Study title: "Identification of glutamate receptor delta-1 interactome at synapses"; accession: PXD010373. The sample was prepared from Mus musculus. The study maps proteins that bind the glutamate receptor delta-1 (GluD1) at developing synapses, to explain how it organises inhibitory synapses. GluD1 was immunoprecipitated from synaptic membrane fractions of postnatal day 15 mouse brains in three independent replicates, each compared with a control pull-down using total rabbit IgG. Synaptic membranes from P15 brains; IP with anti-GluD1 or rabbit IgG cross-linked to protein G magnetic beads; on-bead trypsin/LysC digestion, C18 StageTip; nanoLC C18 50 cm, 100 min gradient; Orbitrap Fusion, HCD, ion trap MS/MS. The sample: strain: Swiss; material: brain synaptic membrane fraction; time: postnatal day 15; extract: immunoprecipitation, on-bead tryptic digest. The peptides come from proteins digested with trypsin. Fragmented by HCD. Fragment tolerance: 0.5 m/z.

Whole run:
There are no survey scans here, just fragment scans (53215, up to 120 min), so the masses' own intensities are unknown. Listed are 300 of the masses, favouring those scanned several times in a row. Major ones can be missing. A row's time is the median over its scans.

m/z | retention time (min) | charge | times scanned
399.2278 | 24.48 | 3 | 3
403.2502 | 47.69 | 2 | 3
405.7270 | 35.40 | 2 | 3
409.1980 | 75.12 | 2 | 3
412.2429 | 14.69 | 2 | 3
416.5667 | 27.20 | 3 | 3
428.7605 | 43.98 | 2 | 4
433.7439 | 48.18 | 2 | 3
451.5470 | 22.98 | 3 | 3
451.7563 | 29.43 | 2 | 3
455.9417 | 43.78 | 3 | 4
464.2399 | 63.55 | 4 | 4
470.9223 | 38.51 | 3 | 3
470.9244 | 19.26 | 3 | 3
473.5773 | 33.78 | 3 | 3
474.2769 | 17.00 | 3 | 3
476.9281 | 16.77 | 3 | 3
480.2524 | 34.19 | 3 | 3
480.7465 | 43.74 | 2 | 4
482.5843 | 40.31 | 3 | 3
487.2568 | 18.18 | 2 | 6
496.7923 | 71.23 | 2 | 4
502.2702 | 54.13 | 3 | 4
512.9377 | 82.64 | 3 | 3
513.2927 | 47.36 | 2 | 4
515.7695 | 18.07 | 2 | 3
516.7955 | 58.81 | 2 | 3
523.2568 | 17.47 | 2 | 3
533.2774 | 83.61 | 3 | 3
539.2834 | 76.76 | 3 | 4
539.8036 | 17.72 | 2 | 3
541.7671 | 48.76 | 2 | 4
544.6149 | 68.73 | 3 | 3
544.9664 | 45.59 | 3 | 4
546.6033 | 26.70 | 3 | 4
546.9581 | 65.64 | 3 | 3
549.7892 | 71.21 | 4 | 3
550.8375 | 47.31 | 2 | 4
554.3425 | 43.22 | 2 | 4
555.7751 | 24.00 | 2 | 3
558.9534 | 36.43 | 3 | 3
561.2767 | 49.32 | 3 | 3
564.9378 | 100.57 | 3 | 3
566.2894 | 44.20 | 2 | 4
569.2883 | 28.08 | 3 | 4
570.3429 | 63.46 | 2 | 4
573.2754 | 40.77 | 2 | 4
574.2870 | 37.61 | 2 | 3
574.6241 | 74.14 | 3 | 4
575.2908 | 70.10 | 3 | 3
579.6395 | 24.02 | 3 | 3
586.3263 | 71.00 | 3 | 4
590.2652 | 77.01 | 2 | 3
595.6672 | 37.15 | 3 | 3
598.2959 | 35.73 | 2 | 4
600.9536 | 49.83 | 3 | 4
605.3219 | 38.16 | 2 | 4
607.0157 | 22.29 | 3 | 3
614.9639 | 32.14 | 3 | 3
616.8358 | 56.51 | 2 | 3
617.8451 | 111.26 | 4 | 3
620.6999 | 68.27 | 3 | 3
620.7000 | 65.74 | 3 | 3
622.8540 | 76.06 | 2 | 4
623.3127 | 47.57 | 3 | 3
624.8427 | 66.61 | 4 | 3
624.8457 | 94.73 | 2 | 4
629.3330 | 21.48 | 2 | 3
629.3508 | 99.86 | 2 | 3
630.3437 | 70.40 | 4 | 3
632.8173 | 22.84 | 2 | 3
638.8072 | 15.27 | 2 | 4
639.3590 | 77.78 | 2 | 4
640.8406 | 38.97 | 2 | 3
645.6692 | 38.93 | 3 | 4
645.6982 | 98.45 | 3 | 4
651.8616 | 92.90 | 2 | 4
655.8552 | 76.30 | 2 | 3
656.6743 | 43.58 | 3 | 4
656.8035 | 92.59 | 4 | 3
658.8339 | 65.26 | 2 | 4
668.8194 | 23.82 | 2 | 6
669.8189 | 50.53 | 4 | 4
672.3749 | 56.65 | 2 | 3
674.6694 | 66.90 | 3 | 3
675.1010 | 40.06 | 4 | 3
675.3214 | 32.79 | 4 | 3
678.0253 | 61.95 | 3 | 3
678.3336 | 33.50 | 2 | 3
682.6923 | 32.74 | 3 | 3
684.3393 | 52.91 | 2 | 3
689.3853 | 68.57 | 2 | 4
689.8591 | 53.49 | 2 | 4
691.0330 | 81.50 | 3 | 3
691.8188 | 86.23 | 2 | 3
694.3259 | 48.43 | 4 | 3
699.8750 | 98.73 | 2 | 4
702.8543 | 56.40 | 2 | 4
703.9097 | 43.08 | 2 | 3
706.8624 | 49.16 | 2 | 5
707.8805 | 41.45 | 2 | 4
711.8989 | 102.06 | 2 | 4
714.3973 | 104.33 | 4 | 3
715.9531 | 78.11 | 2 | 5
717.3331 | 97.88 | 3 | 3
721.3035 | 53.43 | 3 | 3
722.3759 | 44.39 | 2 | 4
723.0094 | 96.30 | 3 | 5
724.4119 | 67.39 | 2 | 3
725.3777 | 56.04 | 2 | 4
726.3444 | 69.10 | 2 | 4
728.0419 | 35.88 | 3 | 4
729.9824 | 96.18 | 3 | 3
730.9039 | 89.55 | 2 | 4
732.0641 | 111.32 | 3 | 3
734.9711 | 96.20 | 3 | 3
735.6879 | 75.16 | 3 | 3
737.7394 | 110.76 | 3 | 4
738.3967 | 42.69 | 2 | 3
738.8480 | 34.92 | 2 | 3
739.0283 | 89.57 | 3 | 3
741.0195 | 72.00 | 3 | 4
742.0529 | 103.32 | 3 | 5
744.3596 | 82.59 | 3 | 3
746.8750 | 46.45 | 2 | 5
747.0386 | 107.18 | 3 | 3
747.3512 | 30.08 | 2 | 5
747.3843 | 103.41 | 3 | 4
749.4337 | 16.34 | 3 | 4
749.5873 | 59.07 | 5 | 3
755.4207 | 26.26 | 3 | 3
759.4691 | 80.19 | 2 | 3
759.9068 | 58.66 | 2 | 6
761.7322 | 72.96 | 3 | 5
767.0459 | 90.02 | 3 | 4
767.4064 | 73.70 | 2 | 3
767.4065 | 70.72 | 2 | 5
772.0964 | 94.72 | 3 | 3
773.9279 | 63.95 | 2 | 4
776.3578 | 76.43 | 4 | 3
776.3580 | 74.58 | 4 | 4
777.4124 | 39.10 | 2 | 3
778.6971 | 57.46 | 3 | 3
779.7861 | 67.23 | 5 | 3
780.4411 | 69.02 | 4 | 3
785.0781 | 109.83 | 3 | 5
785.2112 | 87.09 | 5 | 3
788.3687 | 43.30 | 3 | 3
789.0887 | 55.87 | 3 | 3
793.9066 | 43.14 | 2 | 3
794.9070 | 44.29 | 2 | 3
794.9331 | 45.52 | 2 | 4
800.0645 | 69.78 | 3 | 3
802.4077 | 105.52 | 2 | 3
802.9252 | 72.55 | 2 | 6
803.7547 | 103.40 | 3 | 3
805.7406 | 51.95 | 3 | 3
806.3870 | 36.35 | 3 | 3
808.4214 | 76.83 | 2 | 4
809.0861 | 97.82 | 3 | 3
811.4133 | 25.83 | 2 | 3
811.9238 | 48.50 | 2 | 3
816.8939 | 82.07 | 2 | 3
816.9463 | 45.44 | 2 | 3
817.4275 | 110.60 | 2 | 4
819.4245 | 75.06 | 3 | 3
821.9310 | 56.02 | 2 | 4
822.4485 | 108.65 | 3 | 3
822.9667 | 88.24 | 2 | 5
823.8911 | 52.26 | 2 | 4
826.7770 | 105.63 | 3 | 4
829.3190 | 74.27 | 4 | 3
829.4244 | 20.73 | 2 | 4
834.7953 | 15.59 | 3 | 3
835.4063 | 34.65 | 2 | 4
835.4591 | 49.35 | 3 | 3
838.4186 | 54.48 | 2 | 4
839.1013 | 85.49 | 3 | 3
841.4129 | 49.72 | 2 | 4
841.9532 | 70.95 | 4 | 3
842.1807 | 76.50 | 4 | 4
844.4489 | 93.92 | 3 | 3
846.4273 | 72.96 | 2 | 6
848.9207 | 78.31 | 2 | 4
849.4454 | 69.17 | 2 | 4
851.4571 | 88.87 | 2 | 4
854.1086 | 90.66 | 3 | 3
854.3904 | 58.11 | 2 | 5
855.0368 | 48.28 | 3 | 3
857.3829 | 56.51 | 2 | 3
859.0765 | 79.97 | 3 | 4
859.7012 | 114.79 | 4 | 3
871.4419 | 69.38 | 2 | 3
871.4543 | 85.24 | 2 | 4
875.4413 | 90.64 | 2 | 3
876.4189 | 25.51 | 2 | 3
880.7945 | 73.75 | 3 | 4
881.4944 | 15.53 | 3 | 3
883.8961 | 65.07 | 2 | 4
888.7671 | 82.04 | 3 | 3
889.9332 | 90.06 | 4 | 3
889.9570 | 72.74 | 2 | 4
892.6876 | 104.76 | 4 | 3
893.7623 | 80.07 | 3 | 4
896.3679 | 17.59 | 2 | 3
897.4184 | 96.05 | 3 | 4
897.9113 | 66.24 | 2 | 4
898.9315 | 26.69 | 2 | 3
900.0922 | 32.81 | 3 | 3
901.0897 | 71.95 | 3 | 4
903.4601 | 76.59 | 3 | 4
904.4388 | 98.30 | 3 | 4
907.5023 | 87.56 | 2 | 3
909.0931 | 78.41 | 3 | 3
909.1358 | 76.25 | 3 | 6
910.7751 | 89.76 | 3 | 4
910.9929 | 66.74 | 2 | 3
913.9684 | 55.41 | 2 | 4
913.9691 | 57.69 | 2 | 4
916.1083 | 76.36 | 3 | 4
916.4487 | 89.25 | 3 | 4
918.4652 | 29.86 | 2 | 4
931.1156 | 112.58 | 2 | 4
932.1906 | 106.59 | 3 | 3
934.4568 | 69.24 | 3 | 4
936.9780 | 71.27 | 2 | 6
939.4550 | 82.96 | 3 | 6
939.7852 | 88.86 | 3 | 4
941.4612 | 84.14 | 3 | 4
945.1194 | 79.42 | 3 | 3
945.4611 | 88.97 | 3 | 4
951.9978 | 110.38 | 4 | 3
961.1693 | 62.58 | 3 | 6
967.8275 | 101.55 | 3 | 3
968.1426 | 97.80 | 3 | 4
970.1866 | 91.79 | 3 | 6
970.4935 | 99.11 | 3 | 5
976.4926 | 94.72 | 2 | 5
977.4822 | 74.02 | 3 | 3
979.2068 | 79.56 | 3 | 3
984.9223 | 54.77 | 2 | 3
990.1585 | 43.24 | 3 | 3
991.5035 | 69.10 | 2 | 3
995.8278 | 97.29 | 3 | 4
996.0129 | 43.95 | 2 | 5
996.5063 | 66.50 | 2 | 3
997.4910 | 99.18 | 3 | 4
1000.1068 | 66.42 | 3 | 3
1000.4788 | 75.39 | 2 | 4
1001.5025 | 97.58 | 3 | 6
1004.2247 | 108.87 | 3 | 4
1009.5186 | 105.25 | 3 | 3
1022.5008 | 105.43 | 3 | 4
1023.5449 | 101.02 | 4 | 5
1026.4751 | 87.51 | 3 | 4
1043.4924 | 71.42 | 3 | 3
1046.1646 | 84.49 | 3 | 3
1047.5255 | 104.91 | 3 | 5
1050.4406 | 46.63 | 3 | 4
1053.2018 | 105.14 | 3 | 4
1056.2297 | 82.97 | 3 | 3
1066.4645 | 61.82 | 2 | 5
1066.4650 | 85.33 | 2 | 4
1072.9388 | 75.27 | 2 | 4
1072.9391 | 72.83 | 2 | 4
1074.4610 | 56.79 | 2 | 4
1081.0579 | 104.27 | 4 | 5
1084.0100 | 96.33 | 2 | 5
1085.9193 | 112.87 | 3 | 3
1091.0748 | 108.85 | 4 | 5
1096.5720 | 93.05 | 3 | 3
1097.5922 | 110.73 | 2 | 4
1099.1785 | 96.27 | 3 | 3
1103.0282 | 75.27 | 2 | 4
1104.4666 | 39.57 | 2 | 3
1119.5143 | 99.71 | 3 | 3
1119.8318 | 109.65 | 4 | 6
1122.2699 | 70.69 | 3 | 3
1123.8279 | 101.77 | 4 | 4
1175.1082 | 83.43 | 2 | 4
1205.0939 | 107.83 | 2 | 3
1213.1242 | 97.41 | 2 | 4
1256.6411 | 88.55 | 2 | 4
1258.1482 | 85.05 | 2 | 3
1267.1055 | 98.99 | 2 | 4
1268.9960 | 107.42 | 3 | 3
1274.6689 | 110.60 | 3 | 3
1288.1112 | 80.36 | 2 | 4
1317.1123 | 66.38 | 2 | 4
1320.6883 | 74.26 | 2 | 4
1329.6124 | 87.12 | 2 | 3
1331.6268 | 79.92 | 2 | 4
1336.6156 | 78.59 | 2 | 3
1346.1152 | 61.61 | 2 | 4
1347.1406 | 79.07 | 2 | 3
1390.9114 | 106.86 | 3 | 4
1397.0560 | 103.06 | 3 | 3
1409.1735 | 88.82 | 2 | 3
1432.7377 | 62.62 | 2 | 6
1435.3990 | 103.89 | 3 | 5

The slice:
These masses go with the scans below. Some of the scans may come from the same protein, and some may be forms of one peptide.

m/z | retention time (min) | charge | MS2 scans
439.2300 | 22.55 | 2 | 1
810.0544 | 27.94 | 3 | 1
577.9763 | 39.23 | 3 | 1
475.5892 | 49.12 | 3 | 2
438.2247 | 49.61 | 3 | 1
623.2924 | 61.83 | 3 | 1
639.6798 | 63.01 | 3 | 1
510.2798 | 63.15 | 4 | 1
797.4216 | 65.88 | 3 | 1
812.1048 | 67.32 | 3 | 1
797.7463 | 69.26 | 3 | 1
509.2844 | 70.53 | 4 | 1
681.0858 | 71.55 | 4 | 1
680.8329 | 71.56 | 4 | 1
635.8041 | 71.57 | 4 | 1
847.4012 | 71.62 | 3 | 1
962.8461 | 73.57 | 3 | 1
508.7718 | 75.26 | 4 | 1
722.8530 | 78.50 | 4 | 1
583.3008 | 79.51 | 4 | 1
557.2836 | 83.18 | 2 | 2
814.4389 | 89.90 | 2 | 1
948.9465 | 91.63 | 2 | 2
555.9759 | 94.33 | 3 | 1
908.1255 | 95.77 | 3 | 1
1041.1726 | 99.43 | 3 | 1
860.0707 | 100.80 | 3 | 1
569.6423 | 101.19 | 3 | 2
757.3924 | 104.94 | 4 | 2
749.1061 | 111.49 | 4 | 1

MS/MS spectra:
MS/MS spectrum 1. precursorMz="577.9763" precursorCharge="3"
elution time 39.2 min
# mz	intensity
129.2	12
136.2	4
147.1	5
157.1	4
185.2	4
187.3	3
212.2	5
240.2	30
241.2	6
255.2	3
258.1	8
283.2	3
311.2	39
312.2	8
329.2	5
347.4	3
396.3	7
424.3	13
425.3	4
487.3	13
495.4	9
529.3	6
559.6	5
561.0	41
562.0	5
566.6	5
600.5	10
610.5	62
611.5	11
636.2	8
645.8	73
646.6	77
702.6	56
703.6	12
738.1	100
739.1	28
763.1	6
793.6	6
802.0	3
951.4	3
Fragment ions: {"136.2": "imm. Y", "157.1": "y1-H2O", "240.2": "b2-H2O", "255.2": "y2-NH3", "258.1": "b2", "311.2": "b3-H2O", "329.2": "b3", "424.3": "b4-H2O", "487.3": "y4", "495.4": "b5-H2O", "561.0": "y9²⁺", "600.5": "y5", "610.5": "y10²⁺", "645.8": "y11²⁺", "702.6": "y12²⁺", "738.1": "y13²⁺", "802.0": "y14²⁺"}
Peptide candidates:
1. EQALAVSRNYLSQPR (99%)

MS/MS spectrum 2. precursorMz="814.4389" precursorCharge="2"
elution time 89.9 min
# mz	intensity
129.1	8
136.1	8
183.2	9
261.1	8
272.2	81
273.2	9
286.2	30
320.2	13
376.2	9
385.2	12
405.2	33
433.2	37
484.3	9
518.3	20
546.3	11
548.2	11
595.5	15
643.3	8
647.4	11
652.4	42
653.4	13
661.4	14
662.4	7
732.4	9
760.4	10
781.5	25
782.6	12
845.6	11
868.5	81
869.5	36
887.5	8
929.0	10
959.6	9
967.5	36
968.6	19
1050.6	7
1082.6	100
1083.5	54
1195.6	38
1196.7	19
Fragment ions: {"272.2": "y2", "286.2": "b3", "385.2": "y3", "405.2": "a4", "433.2": "b4", "484.3": "y9²⁺", "518.3": "a5", "546.3": "b5", "595.5": "y5", "643.3": "b6-H2O", "652.4": "y6", "653.4": "y6 isotope", "661.4": "b6", "662.4": "b6 isotope", "732.4": "a7", "760.4": "b7", "781.5": "y7", "782.6": "y7 isotope", "868.5": "y8", "869.5": "y8 isotope", "967.5": "y9", "968.6": "y9 isotope", "1082.6": "y10", "1083.5": "y10 isotope", "1195.6": "y11", "1196.7": "y11 isotope"}
Peptide candidates:
1. IGDFIDVSEGPLIPR (99%)

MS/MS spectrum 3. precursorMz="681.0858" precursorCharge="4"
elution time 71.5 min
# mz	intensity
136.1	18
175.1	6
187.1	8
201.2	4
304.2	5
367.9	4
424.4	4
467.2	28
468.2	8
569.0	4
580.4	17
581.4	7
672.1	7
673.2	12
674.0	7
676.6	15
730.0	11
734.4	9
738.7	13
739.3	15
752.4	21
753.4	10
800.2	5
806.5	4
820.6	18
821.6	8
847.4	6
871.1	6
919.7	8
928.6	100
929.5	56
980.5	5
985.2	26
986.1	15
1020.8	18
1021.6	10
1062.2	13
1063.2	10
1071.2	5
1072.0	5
Fragment ions: {"136.1": "imm. Y", "175.1": "y1", "304.2": "y2", "467.2": "y3", "468.2": "y3 isotope", "580.4": "y4", "581.4": "y4 isotope", "673.2": "b12²⁺", "676.6": "precursor-H2O⁴⁺", "730.0": "b13-H2O²⁺", "734.4": "y6-H2O", "739.3": "b13²⁺", "752.4": "y6", "753.4": "y6 isotope", "820.6": "b14²⁺", "871.1": "b15²⁺", "928.6": "b16²⁺", "980.5": "y8", "985.2": "b17²⁺", "1020.8": "b18²⁺", "1062.2": "b19-H2O²⁺", "1071.2": "b19²⁺"}
Peptide candidates:
1. EEVPGRRGFPGYMYTDLATIYER at M+1 (99%)

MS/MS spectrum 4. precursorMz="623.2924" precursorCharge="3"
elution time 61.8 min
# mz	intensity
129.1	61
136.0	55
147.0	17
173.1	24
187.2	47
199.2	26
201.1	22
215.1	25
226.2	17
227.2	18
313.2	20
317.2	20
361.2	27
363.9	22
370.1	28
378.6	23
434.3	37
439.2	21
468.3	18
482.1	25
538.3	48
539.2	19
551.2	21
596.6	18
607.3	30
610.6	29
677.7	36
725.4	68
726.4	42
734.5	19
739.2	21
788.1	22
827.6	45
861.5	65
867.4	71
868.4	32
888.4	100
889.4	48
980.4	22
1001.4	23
Fragment ions: {"129.1": "y1-H2O", "136.0": "imm. Y", "147.0": "y1", "187.2": "y2-NH3", "313.2": "b6²⁺", "317.2": "y3", "370.1": "b7²⁺", "434.3": "b8²⁺", "439.2": "b4", "538.3": "b5", "539.2": "b5 isotope", "551.2": "y5", "725.4": "y7", "739.2": "b7", "861.5": "b16²⁺", "867.4": "b8", "868.4": "b8 isotope", "888.4": "y8", "889.4": "y8 isotope", "980.4": "b9", "1001.4": "y9"}
Peptide candidates:
1. DHADVSNQLYACYAIGK (99%)

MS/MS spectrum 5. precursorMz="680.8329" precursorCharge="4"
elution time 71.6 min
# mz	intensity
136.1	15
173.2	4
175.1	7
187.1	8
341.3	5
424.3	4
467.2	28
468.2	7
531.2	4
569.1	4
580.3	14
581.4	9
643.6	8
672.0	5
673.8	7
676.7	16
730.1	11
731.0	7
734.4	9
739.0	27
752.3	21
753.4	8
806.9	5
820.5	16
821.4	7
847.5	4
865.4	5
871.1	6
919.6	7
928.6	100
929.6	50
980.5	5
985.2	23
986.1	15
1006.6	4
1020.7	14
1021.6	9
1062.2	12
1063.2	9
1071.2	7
Fragment ions: {"136.1": "imm. Y", "175.1": "y1", "341.3": "y5²⁺", "467.2": "y3", "468.2": "y3 isotope", "580.3": "y4", "676.7": "precursor-H2O⁴⁺", "730.1": "b13-H2O²⁺", "734.4": "y6-H2O", "739.0": "b13²⁺", "752.3": "y6", "753.4": "y6 isotope", "820.5": "b14²⁺", "865.4": "y7", "871.1": "b15²⁺", "919.6": "b16-H2O²⁺", "928.6": "b16²⁺", "980.5": "y8", "985.2": "b17²⁺", "1020.7": "b18²⁺", "1062.2": "b19-H2O²⁺", "1071.2": "b19²⁺"}
Peptide candidates:
1. EEVPGRRGFPGYMYTDLATIYER (99%)

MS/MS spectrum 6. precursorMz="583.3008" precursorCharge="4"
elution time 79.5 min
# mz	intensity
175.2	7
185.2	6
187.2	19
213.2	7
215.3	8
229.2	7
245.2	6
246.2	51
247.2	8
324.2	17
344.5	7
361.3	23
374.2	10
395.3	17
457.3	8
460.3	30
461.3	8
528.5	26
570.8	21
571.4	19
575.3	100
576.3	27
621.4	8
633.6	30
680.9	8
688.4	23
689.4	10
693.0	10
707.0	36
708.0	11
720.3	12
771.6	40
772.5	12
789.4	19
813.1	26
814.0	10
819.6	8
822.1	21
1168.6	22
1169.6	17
Fragment ions: {"175.2": "y1", "187.2": "b2", "229.2": "y2-NH3", "246.2": "y2", "324.2": "b3", "361.3": "y3", "395.3": "b4", "460.3": "y4", "461.3": "y4 isotope", "528.5": "b9²⁺", "570.8": "y14³⁺", "575.3": "y5", "576.3": "y5 isotope", "621.4": "b6", "633.6": "b11²⁺", "688.4": "y6", "689.4": "y6 isotope", "707.0": "b12²⁺", "771.6": "b13²⁺", "789.4": "y7", "813.1": "b14-H2O²⁺", "822.1": "b14²⁺", "1168.6": "b10", "1169.6": "b10 isotope"}
Peptide candidates:
1. DAHALIYRDLPFETLDVDAR (99%)

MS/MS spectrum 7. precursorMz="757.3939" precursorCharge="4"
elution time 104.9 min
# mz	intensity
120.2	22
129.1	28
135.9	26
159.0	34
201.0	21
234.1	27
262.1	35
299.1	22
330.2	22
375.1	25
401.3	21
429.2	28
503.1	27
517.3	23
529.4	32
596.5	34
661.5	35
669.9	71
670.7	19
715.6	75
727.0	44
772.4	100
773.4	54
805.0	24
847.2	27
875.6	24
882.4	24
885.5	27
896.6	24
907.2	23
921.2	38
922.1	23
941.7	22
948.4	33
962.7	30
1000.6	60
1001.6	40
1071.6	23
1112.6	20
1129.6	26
Fragment ions: {"120.2": "imm. F", "135.9": "imm. Y", "159.0": "imm. W", "234.1": "a2", "262.1": "b2", "375.1": "b3", "401.3": "y3", "529.4": "y4", "715.6": "y5", "772.4": "y6", "773.4": "y6 isotope", "885.5": "y7", "907.2": "b15²⁺", "921.2": "b8", "922.1": "b8 isotope", "1000.6": "y8", "1001.6": "y8 isotope", "1071.6": "b18²⁺"}
Peptide candidates:
1. NFITQGPYENRTVYETLDIGWQLLR (90%)

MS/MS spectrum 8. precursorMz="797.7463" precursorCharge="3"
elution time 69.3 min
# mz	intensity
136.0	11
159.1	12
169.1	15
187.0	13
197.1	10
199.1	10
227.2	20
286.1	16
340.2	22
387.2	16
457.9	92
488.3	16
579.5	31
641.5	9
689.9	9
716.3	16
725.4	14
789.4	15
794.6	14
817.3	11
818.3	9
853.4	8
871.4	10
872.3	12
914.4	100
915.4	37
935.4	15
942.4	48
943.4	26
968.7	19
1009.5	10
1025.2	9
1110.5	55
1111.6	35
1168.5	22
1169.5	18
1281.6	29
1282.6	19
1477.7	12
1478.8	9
Fragment ions: {"286.1": "y3-NH3", "457.9": "y10²⁺", "641.5": "b13²⁺", "689.9": "b14²⁺", "716.3": "y8", "725.4": "y15²⁺ or b7-H2O", "817.3": "y9", "853.4": "b9-H2O", "871.4": "b9", "914.4": "y10", "915.4": "y10 isotope", "935.4": "b20-NH3²⁺ or b20-H2O²⁺", "942.4": "b10", "943.4": "b10 isotope", "1009.5": "b21²⁺", "1110.5": "y12", "1111.6": "y12 isotope", "1168.5": "b12", "1169.5": "b12 isotope", "1281.6": "b13", "1282.6": "b13 isotope", "1477.7": "b15", "1478.8": "b15 isotope"}
Peptide candidates:
1. AMRGIVN[Deamidated]GAAPELPVPTGGPMAGAR (80%)
2. another sequence or form (20%)

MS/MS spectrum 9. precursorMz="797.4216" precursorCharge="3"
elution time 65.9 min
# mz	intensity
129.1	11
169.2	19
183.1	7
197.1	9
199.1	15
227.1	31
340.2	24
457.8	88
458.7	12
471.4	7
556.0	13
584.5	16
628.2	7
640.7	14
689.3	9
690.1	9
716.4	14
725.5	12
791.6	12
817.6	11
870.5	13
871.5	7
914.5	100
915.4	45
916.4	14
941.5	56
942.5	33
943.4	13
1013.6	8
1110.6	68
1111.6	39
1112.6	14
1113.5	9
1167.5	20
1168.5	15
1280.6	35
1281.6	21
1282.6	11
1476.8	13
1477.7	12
Fragment ions: {"457.8": "y10²⁺", "471.4": "b10²⁺", "556.0": "y12²⁺", "584.5": "b12²⁺", "628.2": "b6", "640.7": "b13²⁺", "689.3": "b14²⁺", "716.4": "y8", "725.5": "y15²⁺", "791.6": "precursor-H2O³⁺", "817.6": "y9", "870.5": "b9", "871.5": "b9 isotope", "914.5": "y10", "915.4": "y10 isotope", "941.5": "b10", "942.5": "b10 isotope", "1013.6": "y11", "1110.6": "y12", "1111.6": "y12 isotope", "1167.5": "b12", "1168.5": "b12 isotope", "1280.6": "b13", "1281.6": "b13 isotope", "1476.8": "b15", "1477.7": "b15 isotope"}
Peptide candidates:
1. AMRGIVNGAAPELPVPTGGPMAGAR (90%)

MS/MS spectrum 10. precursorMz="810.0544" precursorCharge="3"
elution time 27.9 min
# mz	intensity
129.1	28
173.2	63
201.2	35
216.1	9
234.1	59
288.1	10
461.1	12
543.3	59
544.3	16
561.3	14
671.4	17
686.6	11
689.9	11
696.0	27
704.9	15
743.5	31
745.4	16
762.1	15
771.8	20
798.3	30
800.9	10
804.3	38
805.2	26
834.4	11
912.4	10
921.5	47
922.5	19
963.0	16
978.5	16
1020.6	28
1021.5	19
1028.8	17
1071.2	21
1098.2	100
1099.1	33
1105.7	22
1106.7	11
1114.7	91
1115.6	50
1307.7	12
Fragment ions: {"129.1": "y1-H2O", "173.2": "a2", "201.2": "b2", "216.1": "y2-H2O", "234.1": "y2", "288.1": "b3", "461.1": "y8²⁺", "543.3": "y5", "544.3": "y5 isotope", "561.3": "y10²⁺", "671.4": "y6", "696.0": "b13-H2O²⁺", "704.9": "b13²⁺", "743.5": "y20³⁺", "745.4": "b14-H2O²⁺", "798.3": "b15²⁺", "804.3": "precursor-H2O³⁺", "834.4": "y7", "912.4": "y16²⁺", "921.5": "y8", "922.5": "y8 isotope", "963.0": "y17²⁺", "1020.6": "y9 or y18²⁺", "1071.2": "y19²⁺", "1098.2": "b20²⁺", "1105.7": "b10 or y20-H2O²⁺", "1114.7": "y20²⁺", "1307.7": "b12"}
Peptide candidates:
1. SLSTDTSRQESDTVSYKPPDSK (99%)

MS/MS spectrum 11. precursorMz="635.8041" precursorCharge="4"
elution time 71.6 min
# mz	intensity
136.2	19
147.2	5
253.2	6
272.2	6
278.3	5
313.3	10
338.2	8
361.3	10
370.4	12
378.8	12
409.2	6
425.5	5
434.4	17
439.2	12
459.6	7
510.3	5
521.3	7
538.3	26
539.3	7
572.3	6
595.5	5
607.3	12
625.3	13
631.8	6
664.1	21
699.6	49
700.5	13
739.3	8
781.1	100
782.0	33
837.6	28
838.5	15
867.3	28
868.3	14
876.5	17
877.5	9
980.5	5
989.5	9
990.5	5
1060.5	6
Against scan 4, the neutral mass is about 672.33 Da heavier. Shared peaks include that scan's b5, b6²⁺, b7, b7²⁺, b8, b8²⁺, b9 and y1. Shifted by that mass: scan 4's y3 to 989.5 (y9 here).
Fragment ions: {"136.2": "imm. Y", "147.2": "y1", "253.2": "b2", "278.3": "y2", "313.3": "b6²⁺", "361.3": "b7-H2O²⁺", "370.4": "b7²⁺", "434.4": "b8²⁺", "439.2": "b4", "510.3": "a5", "538.3": "b5", "539.3": "b5 isotope", "572.3": "b10²⁺", "607.3": "b6-H2O", "625.3": "b6", "664.1": "y12²⁺", "699.6": "y13²⁺", "739.3": "b7", "781.1": "y14²⁺", "837.6": "y15²⁺", "867.3": "b8", "868.3": "b8 isotope", "876.5": "y8", "877.5": "y8 isotope", "980.5": "b9", "989.5": "y9", "990.5": "y9 isotope", "1060.5": "y10"}
Peptide candidates:
1. DHADVSNQLYACYAIGKDVQAMK (99%)

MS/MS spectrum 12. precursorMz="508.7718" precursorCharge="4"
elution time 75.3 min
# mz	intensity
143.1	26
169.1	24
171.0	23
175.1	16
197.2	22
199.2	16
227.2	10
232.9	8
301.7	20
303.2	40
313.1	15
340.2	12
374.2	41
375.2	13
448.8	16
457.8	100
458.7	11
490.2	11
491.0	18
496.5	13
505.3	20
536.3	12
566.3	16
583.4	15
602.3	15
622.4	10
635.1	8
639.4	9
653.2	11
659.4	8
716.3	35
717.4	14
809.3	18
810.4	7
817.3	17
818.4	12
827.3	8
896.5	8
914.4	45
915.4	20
Against scan 9, the neutral mass is about 358.18 Da lighter. The peaks in common include that scan's y8, y9, y10 and y10²⁺. Moved by the same mass: scan 9's b10 to 583.4 (b7 here), b12 to 809.3 (b9 here).
Fragment ions: {"143.1": "a2", "171.0": "b2", "175.1": "y1", "301.7": "y6²⁺", "303.2": "y3", "374.2": "y4", "375.2": "y4 isotope", "457.8": "y10²⁺", "505.3": "y5", "566.3": "b7-NH3", "583.4": "b7", "602.3": "y6", "659.4": "y7", "716.3": "y8", "717.4": "y8 isotope", "809.3": "b9", "810.4": "b9 isotope", "817.3": "y9", "896.5": "y10-H2O", "914.4": "y10", "915.4": "y10 isotope"}
Peptide candidates:
1. GIVNGAAPELPVPTGGPMAGAR (99%)

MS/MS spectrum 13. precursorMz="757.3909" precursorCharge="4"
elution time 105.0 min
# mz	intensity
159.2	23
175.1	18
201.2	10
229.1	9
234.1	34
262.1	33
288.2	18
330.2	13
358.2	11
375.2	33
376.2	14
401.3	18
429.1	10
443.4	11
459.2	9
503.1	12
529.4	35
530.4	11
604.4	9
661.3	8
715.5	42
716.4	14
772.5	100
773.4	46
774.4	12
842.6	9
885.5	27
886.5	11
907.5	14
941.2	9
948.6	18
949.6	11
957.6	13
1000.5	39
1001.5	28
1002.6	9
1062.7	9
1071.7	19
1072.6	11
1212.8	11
Same precursor as scan 7 and at about the same time. The peaks in common include that scan's b3, b18²⁺, y3, y4, y5, y6, y7 and y8.
Fragment ions: {"159.2": "imm. W", "175.1": "y1", "201.2": "y3²⁺", "234.1": "a2", "262.1": "b2", "288.2": "y2", "358.2": "b3-NH3 or y5²⁺", "375.2": "b3", "401.3": "y3", "443.4": "y7²⁺", "459.2": "b4-NH3", "529.4": "y4", "530.4": "y4 isotope", "604.4": "b5", "661.3": "b6", "715.5": "y5", "716.4": "y5 isotope", "772.5": "y6", "773.4": "y6 isotope", "842.6": "b14²⁺", "885.5": "y7", "886.5": "y7 isotope", "948.6": "b16-H2O²⁺", "957.6": "b16²⁺", "1000.5": "y8", "1001.5": "y8 isotope", "1062.7": "b18-H2O²⁺", "1071.7": "b18²⁺"}
Peptide candidates:
1. NFITQGPYENRTVYETLDIGWQLLR (99%)

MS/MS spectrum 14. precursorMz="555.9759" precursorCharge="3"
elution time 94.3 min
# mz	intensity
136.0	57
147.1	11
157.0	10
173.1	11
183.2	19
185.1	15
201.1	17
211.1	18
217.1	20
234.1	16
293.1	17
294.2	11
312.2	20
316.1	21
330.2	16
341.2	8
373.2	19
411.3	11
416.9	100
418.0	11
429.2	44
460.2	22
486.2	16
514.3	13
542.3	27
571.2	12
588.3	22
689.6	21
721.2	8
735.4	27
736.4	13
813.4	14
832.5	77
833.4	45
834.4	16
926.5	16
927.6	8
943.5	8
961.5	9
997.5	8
Fragment ions: {"136.0": "imm. Y", "147.1": "y1", "173.1": "a2", "183.2": "b2-H2O", "201.1": "b2", "217.1": "y2-NH3", "234.1": "y2", "312.2": "b3-H2O", "330.2": "b3 or y3-NH3", "411.3": "b4-H2O", "416.9": "y7²⁺", "429.2": "b4", "460.2": "y4", "514.3": "a5", "542.3": "b5", "588.3": "y5", "735.4": "y6", "736.4": "y6 isotope", "832.5": "y7", "833.4": "y7 isotope", "943.5": "y8-H2O", "961.5": "y8"}
Peptide candidates:
1. LSEVIYEPFQLLSK (99%)

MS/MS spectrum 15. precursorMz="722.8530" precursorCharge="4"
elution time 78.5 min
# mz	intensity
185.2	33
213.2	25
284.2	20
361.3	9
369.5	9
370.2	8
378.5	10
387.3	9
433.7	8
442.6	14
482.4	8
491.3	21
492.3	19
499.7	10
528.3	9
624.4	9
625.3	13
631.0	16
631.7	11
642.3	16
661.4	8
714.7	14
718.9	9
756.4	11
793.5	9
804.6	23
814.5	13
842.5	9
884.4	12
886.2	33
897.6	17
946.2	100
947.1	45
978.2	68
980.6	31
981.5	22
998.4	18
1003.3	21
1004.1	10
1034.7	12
Fragment ions: {"492.3": "y4", "499.7": "b8²⁺", "528.3": "b4", "624.4": "b5-H2O", "631.0": "y16³⁺ or b15-H2O³⁺", "642.3": "b5", "756.4": "b6", "804.6": "y14²⁺", "884.4": "b7", "897.6": "y15²⁺", "946.2": "y16²⁺", "980.6": "y9", "998.4": "b8", "1003.3": "y17²⁺"}
Peptide candidates:
1. ERELNNQNPWTFEHIATANMFGIR (90%)

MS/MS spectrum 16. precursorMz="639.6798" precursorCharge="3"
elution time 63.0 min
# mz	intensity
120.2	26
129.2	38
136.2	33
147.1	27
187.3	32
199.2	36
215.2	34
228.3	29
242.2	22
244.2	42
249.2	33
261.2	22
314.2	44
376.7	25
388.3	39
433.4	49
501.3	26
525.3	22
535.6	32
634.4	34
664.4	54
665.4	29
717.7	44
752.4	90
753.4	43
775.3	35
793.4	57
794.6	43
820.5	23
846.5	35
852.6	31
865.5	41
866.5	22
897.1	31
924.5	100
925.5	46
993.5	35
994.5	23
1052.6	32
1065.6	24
Fragment ions: {"136.2": "imm. Y", "147.1": "y1", "314.2": "b3", "376.7": "b7²⁺", "388.3": "y3", "433.4": "b8²⁺", "501.3": "y4", "525.3": "b5", "664.4": "y5", "665.4": "y5 isotope", "752.4": "b7", "753.4": "b7 isotope", "793.4": "y6", "865.5": "b8", "924.5": "y7", "925.5": "y7 isotope", "993.5": "b9", "994.5": "b9 isotope", "1052.6": "y8"}
Peptide candidates:
1. KGQPNLNLQMEYLLQK (99%)

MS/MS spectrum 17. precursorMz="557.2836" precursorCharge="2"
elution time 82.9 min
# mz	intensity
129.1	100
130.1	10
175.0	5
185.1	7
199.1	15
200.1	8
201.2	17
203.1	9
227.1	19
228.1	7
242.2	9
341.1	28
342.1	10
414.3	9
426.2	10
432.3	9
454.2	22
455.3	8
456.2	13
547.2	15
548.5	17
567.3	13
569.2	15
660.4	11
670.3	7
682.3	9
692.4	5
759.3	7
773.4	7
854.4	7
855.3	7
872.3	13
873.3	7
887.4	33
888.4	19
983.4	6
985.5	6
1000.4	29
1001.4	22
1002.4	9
Fragment ions: {"129.1": "b2", "175.0": "y1", "414.3": "b5-H2O", "432.3": "b5", "547.2": "b6", "548.5": "precursor-H2O²⁺", "567.3": "y4", "682.3": "y5", "985.5": "y8"}
Peptide candidates:
1. AGAMTDVHRR (98%)

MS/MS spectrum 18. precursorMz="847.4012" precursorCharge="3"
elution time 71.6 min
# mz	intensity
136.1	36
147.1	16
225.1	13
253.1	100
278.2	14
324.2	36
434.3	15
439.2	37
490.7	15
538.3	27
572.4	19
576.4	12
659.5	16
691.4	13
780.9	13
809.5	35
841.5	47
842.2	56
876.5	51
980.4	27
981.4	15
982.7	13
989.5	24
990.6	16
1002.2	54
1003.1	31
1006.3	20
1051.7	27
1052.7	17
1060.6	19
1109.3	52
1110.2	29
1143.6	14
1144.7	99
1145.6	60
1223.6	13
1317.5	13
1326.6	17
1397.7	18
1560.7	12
The same neutral mass as scan 11, at another charge and at about the same time. The peaks in common include that scan's b9, b10²⁺, y1, y2, y8, y9, y10 and y14²⁺.
Fragment ions: {"136.1": "imm. Y", "147.1": "y1", "225.1": "a2", "253.1": "b2", "278.2": "y2", "324.2": "b3", "434.3": "b8²⁺", "439.2": "b4", "490.7": "b9²⁺", "538.3": "b5", "572.4": "b10²⁺", "576.4": "y5", "659.5": "b12²⁺", "691.4": "y6", "780.9": "y14²⁺", "809.5": "y22³⁺", "841.5": "precursor-H2O³⁺", "876.5": "y8", "980.4": "b9", "981.4": "b9 isotope", "989.5": "y9", "990.6": "y9 isotope", "1002.2": "y18²⁺", "1051.7": "y19²⁺", "1060.6": "y10", "1109.3": "y20²⁺", "1143.6": "b10", "1144.7": "y21²⁺", "1223.6": "y11", "1317.5": "b12", "1326.6": "y12", "1397.7": "y13", "1560.7": "y14"}
Peptide candidates:
1. DHADVSNQLYACYAIGKDVQAMK (99%)

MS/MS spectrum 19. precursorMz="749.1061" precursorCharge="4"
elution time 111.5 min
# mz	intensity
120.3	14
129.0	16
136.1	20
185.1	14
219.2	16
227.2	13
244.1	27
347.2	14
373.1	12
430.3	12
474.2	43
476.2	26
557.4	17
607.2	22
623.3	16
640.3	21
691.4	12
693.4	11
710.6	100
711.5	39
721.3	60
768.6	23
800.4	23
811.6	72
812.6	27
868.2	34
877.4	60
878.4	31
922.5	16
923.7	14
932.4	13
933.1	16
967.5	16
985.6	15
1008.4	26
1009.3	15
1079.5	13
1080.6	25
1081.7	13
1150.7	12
Fragment ions: {"136.1": "imm. Y", "347.2": "y3", "430.3": "b4", "476.2": "y4", "607.2": "y5", "721.3": "y6", "877.4": "y8", "878.4": "y8 isotope", "922.5": "b16²⁺", "1008.4": "y9", "1009.3": "y9 isotope", "1079.5": "y10", "1150.7": "y11"}
Peptide candidates:
1. SKDVVDYSEENFAIVFAAMGVNMETAR (90%)

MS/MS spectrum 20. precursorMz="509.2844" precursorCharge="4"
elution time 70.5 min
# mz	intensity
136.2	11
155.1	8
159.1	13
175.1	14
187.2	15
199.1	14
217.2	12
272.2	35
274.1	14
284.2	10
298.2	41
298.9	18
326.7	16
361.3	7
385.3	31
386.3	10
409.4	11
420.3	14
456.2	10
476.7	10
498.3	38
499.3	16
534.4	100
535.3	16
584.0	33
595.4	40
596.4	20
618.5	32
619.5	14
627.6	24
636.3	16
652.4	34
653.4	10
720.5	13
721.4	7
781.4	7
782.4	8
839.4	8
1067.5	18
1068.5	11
Compared with scan 2, the neutral mass is about 406.25 Da heavier. Shared peaks include scan 2's y2, y3, y5, y6 and y7. Shifted by that mass: scan 2's b4 to 839.4 (b7 here), b6 to 1067.5 (b9 here).
Fragment ions: {"175.1": "y1", "272.2": "y2", "298.2": "y5²⁺", "326.7": "y6²⁺", "385.3": "y3", "386.3": "y3 isotope", "420.3": "b7²⁺", "476.7": "b8²⁺", "498.3": "y4", "499.3": "y4 isotope", "534.4": "b9²⁺", "584.0": "b10²⁺", "595.4": "y5", "596.4": "y5 isotope", "618.5": "b11-H2O²⁺", "627.6": "b11²⁺", "652.4": "y6", "653.4": "y6 isotope", "720.5": "b13²⁺ or y13-H2O²⁺", "781.4": "y7", "839.4": "b7", "1067.5": "b9", "1068.5": "b9 isotope"}
Peptide candidates:
1. LHRIGDFIDVSEGPLIPR (99%)

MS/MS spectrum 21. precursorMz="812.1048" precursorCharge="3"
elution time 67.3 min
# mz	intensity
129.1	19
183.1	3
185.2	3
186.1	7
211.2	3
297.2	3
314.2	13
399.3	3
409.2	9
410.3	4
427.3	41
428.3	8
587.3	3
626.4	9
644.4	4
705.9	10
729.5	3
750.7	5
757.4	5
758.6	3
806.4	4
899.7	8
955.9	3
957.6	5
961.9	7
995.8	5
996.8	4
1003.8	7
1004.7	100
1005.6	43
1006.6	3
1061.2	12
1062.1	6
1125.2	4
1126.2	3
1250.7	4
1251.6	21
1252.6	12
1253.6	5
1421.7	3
Fragment ions: {"186.1": "b2", "297.2": "b3-NH3", "314.2": "b3", "399.3": "a4", "409.2": "b4-H2O", "427.3": "b4", "428.3": "b4 isotope", "626.4": "y11²⁺", "644.4": "y6-NH3", "750.7": "y21³⁺", "806.4": "precursor-H2O³⁺", "899.7": "y17²⁺", "1004.7": "y19²⁺", "1061.2": "y20²⁺", "1125.2": "y21²⁺", "1251.6": "y11", "1252.6": "y11 isotope", "1421.7": "y13"}
Peptide candidates:
1. GQKIPIFSAAGLPHNEIAAQICR (90%)

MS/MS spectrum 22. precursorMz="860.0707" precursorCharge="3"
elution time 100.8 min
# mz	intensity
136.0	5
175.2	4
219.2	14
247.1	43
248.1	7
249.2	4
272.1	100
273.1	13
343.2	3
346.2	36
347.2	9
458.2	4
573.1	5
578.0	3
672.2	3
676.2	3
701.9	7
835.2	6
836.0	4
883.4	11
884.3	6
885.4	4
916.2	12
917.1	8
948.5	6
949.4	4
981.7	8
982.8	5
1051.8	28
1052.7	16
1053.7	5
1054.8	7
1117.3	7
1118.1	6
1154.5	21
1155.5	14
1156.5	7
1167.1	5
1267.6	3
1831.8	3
Fragment ions: {"136.0": "imm. Y", "175.2": "y1", "219.2": "a2", "247.1": "b2", "272.1": "y2", "346.2": "b3", "578.0": "y10²⁺", "676.2": "y6", "883.4": "b15²⁺", "916.2": "b8-H2O", "917.1": "b8-H2O isotope", "1051.8": "y18²⁺", "1117.3": "y19²⁺", "1154.5": "y10", "1155.5": "y10 isotope", "1267.6": "y11"}
Peptide candidates:
1. VFVMPNMDDVYIPIMHSAMDPR (90%)

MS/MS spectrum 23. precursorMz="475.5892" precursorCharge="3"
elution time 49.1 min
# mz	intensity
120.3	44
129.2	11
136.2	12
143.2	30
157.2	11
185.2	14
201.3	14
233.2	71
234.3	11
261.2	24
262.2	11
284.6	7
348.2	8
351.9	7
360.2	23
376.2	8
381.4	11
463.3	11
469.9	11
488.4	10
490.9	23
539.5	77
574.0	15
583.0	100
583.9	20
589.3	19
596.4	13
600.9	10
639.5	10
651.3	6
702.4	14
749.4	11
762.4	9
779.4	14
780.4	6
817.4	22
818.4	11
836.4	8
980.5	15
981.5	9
Fragment ions: {"136.2": "imm. Y", "157.2": "y1-H2O", "233.2": "a2", "261.2": "b2", "348.2": "b3", "351.9": "y6²⁺", "360.2": "y3", "488.4": "y4", "490.9": "y8²⁺", "539.5": "y9²⁺", "583.0": "y10²⁺", "589.3": "y5", "639.5": "y11²⁺", "702.4": "y6", "817.4": "y7", "836.4": "b7", "980.5": "y8", "981.5": "y8 isotope"}
Peptide candidates:
1. FLSPYDLTQKGR (99%)

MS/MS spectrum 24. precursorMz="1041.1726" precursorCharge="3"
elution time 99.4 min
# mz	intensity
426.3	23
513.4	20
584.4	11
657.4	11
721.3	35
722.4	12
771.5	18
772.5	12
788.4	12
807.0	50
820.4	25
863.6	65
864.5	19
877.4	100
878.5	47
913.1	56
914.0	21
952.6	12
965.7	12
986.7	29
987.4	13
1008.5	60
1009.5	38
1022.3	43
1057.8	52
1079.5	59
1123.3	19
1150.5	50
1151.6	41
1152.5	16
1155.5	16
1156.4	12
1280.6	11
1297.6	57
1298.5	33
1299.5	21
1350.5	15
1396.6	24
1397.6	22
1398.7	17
Against scan 19, this peptide measures about 128.10 Da heavier. The peaks in common include scan 19's y6, y8, y9, y10 and y11. Shifted by that mass, divided by the ion's charge: scan 19's b16²⁺ to 986.7 (b17²⁺ here).
Fragment ions: {"657.4": "b6", "721.3": "y6", "722.4": "y6 isotope", "771.5": "b13²⁺", "807.0": "b14²⁺", "820.4": "y7", "863.6": "b15²⁺", "877.4": "y8", "878.5": "y8 isotope", "913.1": "b16²⁺", "986.7": "b17²⁺", "1008.5": "y9", "1009.5": "y9 isotope", "1022.3": "b18²⁺", "1057.8": "b19²⁺", "1079.5": "y10", "1123.3": "b20²⁺", "1150.5": "y11", "1280.6": "b11", "1297.6": "y12", "1298.5": "y12 isotope", "1396.6": "y13", "1397.6": "y13 isotope"}
Peptide candidates:
1. KSKDVVDYSEENFAIVFAAMGVNMETAR (99%)

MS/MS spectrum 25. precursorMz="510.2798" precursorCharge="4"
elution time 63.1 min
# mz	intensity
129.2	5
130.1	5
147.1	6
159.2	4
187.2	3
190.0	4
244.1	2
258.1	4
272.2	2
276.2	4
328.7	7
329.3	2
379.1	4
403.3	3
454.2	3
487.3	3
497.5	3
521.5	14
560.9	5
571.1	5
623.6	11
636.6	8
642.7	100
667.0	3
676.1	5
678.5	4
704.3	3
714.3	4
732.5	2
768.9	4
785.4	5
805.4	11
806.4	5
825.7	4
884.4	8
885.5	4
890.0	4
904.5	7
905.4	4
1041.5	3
Fragment ions: {"129.2": "y1-H2O", "147.1": "y1", "159.2": "imm. W", "258.1": "y2-H2O", "272.2": "a3", "276.2": "y2", "403.3": "y6²⁺", "521.5": "y8²⁺", "623.6": "y15³⁺", "642.7": "y16³⁺", "704.3": "y5", "732.5": "b13²⁺", "785.4": "b7", "805.4": "y6", "806.4": "y6 isotope", "825.7": "b14²⁺", "904.5": "y7", "905.4": "y7 isotope", "1041.5": "y8"}
Peptide candidates:
1. LGEREVTLVHVTEWIEK (99%)

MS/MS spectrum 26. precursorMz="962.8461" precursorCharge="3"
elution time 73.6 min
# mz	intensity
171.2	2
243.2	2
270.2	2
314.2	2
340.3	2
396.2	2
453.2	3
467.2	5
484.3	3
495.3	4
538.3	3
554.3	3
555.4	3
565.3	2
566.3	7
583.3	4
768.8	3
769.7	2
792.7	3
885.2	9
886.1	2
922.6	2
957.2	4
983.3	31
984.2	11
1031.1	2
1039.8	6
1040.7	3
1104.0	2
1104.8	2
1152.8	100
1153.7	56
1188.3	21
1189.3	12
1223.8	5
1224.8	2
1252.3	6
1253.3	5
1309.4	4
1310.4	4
Fragment ions: {"171.2": "b2", "270.2": "b3", "484.3": "a6", "495.3": "b6-NH3", "555.4": "a7", "565.3": "b7-H2O", "566.3": "b7-NH3", "583.3": "b7", "768.8": "y23³⁺", "885.2": "y18²⁺ or b20-H2O²⁺", "922.6": "b10", "957.2": "precursor-H2O³⁺", "983.3": "y20²⁺", "1039.8": "y21²⁺", "1152.8": "y23²⁺", "1188.3": "y24²⁺", "1223.8": "y25²⁺", "1252.3": "y26²⁺", "1309.4": "y27²⁺"}
Peptide candidates:
1. GIVNGAAPELPVPTGGPMAGAREQALAVSR (90%)

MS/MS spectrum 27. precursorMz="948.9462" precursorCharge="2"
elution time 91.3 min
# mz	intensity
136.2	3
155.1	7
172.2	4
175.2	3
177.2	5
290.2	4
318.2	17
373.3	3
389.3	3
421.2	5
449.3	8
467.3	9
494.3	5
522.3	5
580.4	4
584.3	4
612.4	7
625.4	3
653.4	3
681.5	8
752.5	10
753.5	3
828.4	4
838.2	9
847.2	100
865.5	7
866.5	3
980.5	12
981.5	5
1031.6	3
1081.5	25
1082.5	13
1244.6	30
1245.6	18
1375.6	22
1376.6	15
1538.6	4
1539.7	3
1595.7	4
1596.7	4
Against scan 5, this peptide measures about 823.42 Da lighter. Shared peaks include scan 5's y1, y3, y4, y6, y7 and y8.
Fragment ions: {"136.2": "imm. Y", "175.2": "y1", "177.2": "a2", "449.3": "y3-H2O", "467.3": "y3", "494.3": "a5", "522.3": "b5", "580.4": "y4", "625.4": "a6", "653.4": "b6", "681.5": "y5", "752.5": "y6", "753.5": "y6 isotope", "838.2": "y14-H2O²⁺", "847.2": "y14²⁺", "865.5": "y7", "866.5": "y7 isotope", "980.5": "y8", "981.5": "y8 isotope", "1081.5": "y9", "1082.5": "y9 isotope", "1244.6": "y10", "1245.6": "y10 isotope", "1375.6": "y11", "1376.6": "y11 isotope", "1538.6": "y12", "1539.7": "y12 isotope", "1595.7": "y13", "1596.7": "y13 isotope"}
Peptide candidates:
1. GFPGYMYTDLATIYER (99%)

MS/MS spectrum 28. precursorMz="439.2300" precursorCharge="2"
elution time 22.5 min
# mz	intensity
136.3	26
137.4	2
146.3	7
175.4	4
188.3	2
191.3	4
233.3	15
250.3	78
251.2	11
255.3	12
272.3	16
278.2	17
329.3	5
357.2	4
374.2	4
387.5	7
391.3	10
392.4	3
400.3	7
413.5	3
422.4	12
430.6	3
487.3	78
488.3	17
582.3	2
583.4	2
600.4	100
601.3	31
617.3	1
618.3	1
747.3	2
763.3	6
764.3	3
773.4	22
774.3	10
Fragment ions: {"136.3": "imm. Y", "175.4": "y1", "250.3": "a2", "255.3": "y2-NH3", "272.3": "y2", "278.2": "b2", "374.2": "b3-NH3", "391.3": "b3", "392.4": "b3 isotope", "400.3": "y3", "487.3": "y4", "488.3": "y4 isotope", "582.3": "y5-H2O", "583.4": "y5-NH3", "600.4": "y5", "601.3": "y5 isotope", "763.3": "y6", "764.3": "y6 isotope"}
Peptide candidates:
1. NYLSQPR (99%)

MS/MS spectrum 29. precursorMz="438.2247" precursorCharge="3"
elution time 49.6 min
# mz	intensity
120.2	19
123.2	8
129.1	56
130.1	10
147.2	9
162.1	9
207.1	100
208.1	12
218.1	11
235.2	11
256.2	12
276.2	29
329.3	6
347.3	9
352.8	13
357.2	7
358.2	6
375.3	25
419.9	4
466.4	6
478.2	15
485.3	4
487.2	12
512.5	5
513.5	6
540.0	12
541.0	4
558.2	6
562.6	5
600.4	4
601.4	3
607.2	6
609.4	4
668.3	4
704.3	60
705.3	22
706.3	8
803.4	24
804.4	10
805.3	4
Fragment ions: {"120.2": "imm. F", "129.1": "y1-H2O", "147.2": "y1", "207.1": "a2", "218.1": "y2", "235.2": "b2", "329.3": "y3-H2O", "347.3": "y3", "352.8": "y6²⁺", "466.4": "y8²⁺", "478.2": "y4", "540.0": "y9²⁺", "607.2": "y5", "609.4": "b5", "704.3": "y6", "705.3": "y6 isotope", "803.4": "y7", "804.4": "y7 isotope"}
Peptide candidates:
1. SFFKVPEMEAK (99%)

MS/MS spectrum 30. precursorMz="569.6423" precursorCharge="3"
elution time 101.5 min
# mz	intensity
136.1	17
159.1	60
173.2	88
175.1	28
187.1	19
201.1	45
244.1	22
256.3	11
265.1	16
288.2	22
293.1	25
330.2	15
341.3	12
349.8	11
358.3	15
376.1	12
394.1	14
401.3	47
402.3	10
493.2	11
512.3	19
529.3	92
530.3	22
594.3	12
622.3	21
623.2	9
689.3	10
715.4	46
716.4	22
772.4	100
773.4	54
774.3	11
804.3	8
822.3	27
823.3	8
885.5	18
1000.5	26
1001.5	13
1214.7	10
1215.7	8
Against scan 13, the neutral mass is about 1319.63 Da lighter. Recurring here: scan 13's y1, y2, y3, y4, y5, y6, y7 and y8.
Fragment ions: {"136.1": "imm. Y", "159.1": "imm. W", "173.2": "a2", "175.1": "y1", "201.1": "b2", "265.1": "y4²⁺", "288.2": "y2", "358.3": "y5²⁺", "401.3": "y3", "402.3": "y3 isotope", "493.2": "b4", "512.3": "y4-NH3", "529.3": "y4", "530.3": "y4 isotope", "594.3": "b5", "689.3": "b6-H2O", "715.4": "y5", "716.4": "y5 isotope", "772.4": "y6", "773.4": "y6 isotope", "804.3": "b7-H2O", "822.3": "b7", "823.3": "b7 isotope", "885.5": "y7", "1000.5": "y8", "1001.5": "y8 isotope", "1214.7": "y10", "1215.7": "y10 isotope"}
Peptide candidates:
1. TVYETLDIGWQLLR (99%)

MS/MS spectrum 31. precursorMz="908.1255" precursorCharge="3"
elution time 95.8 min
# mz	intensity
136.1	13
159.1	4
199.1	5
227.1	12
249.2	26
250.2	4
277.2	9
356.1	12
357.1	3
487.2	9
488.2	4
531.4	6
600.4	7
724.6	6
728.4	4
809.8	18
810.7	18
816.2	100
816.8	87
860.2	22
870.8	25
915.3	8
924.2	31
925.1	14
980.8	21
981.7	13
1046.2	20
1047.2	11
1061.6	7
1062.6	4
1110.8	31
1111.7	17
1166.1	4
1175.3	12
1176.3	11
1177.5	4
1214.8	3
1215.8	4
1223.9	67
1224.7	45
Fragment ions: {"136.1": "imm. Y", "249.2": "a2", "277.2": "b2", "356.1": "b3-H2O", "357.1": "b3-H2O isotope", "531.4": "y10²⁺", "724.6": "y14²⁺", "809.8": "y16²⁺", "816.2": "y23³⁺", "860.2": "y17²⁺ or b16²⁺", "870.8": "y24³⁺", "924.2": "y18²⁺", "980.8": "y19²⁺", "1046.2": "y20²⁺", "1061.6": "y10", "1062.6": "y10 isotope", "1110.8": "y21²⁺", "1166.1": "y22-H2O²⁺", "1175.3": "y22²⁺", "1214.8": "y23-H2O²⁺", "1223.9": "y23²⁺"}
Peptide candidates:
1. IYPEEMIQTGISAIDGMNSIARGQK (99%)

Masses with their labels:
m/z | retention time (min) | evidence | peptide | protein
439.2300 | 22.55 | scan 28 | NYLSQPR | Atp6v1b2
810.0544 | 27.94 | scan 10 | SLSTDTSRQESDTVSYKPPDSK | Tex2
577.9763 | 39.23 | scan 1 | EQALAVSRNYLSQPR | Atp6v1b2
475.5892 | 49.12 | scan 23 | FLSPYDLTQKGR | Mrpl16
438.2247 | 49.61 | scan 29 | SFFKVPEMEAK | Tex2
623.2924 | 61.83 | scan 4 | DHADVSNQLYACYAIGK | Atp6v1b2
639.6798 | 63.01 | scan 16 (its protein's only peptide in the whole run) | KGQPNLNLQMEYLLQK | Ccdc59 (rests on one peptide)
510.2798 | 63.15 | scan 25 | LGEREVTLVHVTEWIEK | Tex2
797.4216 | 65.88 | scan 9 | AMRGIVNGAAPELPVPTGGPMAGAR | Atp6v1b2
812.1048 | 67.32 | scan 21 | GQKIPIFSAAGLPHNEIAAQICR | Atp6v1b2 (or a close relative)
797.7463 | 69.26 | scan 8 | AMRGIVN[Deamidated]GAAPELPVPTGGPMAGAR (uncertain) | Atp6v1b2, if the peptide is right
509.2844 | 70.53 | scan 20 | LHRIGDFIDVSEGPLIPR | Mrpl39
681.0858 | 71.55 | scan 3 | EEVPGRRGFPGYMYTDLATIYER at M+1 | Atp6v1b2 (or a close relative)
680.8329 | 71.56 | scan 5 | EEVPGRRGFPGYMYTDLATIYER | Atp6v1b2 (or a close relative)
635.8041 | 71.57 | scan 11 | DHADVSNQLYACYAIGKDVQAMK | Atp6v1b2
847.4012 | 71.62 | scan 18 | DHADVSNQLYACYAIGKDVQAMK | Atp6v1b2
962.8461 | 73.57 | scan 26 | GIVNGAAPELPVPTGGPMAGAREQALAVSR | Atp6v1b2
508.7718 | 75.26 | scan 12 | GIVNGAAPELPVPTGGPMAGAR | Atp6v1b2
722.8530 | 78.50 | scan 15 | ERELNNQNPWTFEHIATANMFGIR | Mrpl16
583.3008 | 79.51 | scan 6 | DAHALIYRDLPFETLDVDAR | Mrpl39
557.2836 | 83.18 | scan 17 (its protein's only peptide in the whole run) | AGAMTDVHRR | Nsmce1 (rests on one peptide)
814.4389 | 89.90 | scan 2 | IGDFIDVSEGPLIPR | Mrpl39
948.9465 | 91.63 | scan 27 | GFPGYMYTDLATIYER | Atp6v1b2 (or a close relative)
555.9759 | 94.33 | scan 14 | LSEVIYEPFQLLSK | Tex2
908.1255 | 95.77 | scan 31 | IYPEEMIQTGISAIDGMNSIARGQK | Atp6v1b2
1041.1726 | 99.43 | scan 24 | KSKDVVDYSEENFAIVFAAMGVNMETAR | Atp6v1b2
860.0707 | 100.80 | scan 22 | VFVMPNMDDVYIPIMHSAMDPR | Tex2
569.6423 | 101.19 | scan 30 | TVYETLDIGWQLLR | Atp6v1b2
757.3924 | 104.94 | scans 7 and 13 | NFITQGPYENRTVYETLDIGWQLLR | Atp6v1b2
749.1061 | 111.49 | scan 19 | SKDVVDYSEENFAIVFAAMGVNMETAR | Atp6v1b2

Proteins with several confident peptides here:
- Scans 1, 3, 4, 5, 7, 9, 11, 12, 13, 18, 19, 21, 24, 26, 27, 28, 30 and 31: 15 peptides of V-type proton ATPase subunit B, brain isoform (Atp6v1b2, P62814). These scans cover residues 5-44, 164-208, 215-242, 315-337, 414-436 and 461-485 of its 511 residues. 3 of the peptides could also come from a close relative. Scan 8 may belong here too.
- Scans 2, 6 and 20: 3 peptides of Large ribosomal subunit protein mL39 (Mrpl39, Q9JKF7). These scans cover residues 202-221 and 251-268 of its 336 residues.
- Scans 10, 14, 22, 25 and 29: 5 peptides of Testis-expressed protein 2 (Tex2, Q6ZPJ0). These scans cover residues 219-240, 275-285, 293-306, 1065-1081 and 1090-1111 of its 1128 residues.
- Scans 15 and 23: 2 peptides of Large ribosomal subunit protein uL16m (Mrpl16, Q99N93). These scans cover residues 204-227 and 229-240 of its 251 residues.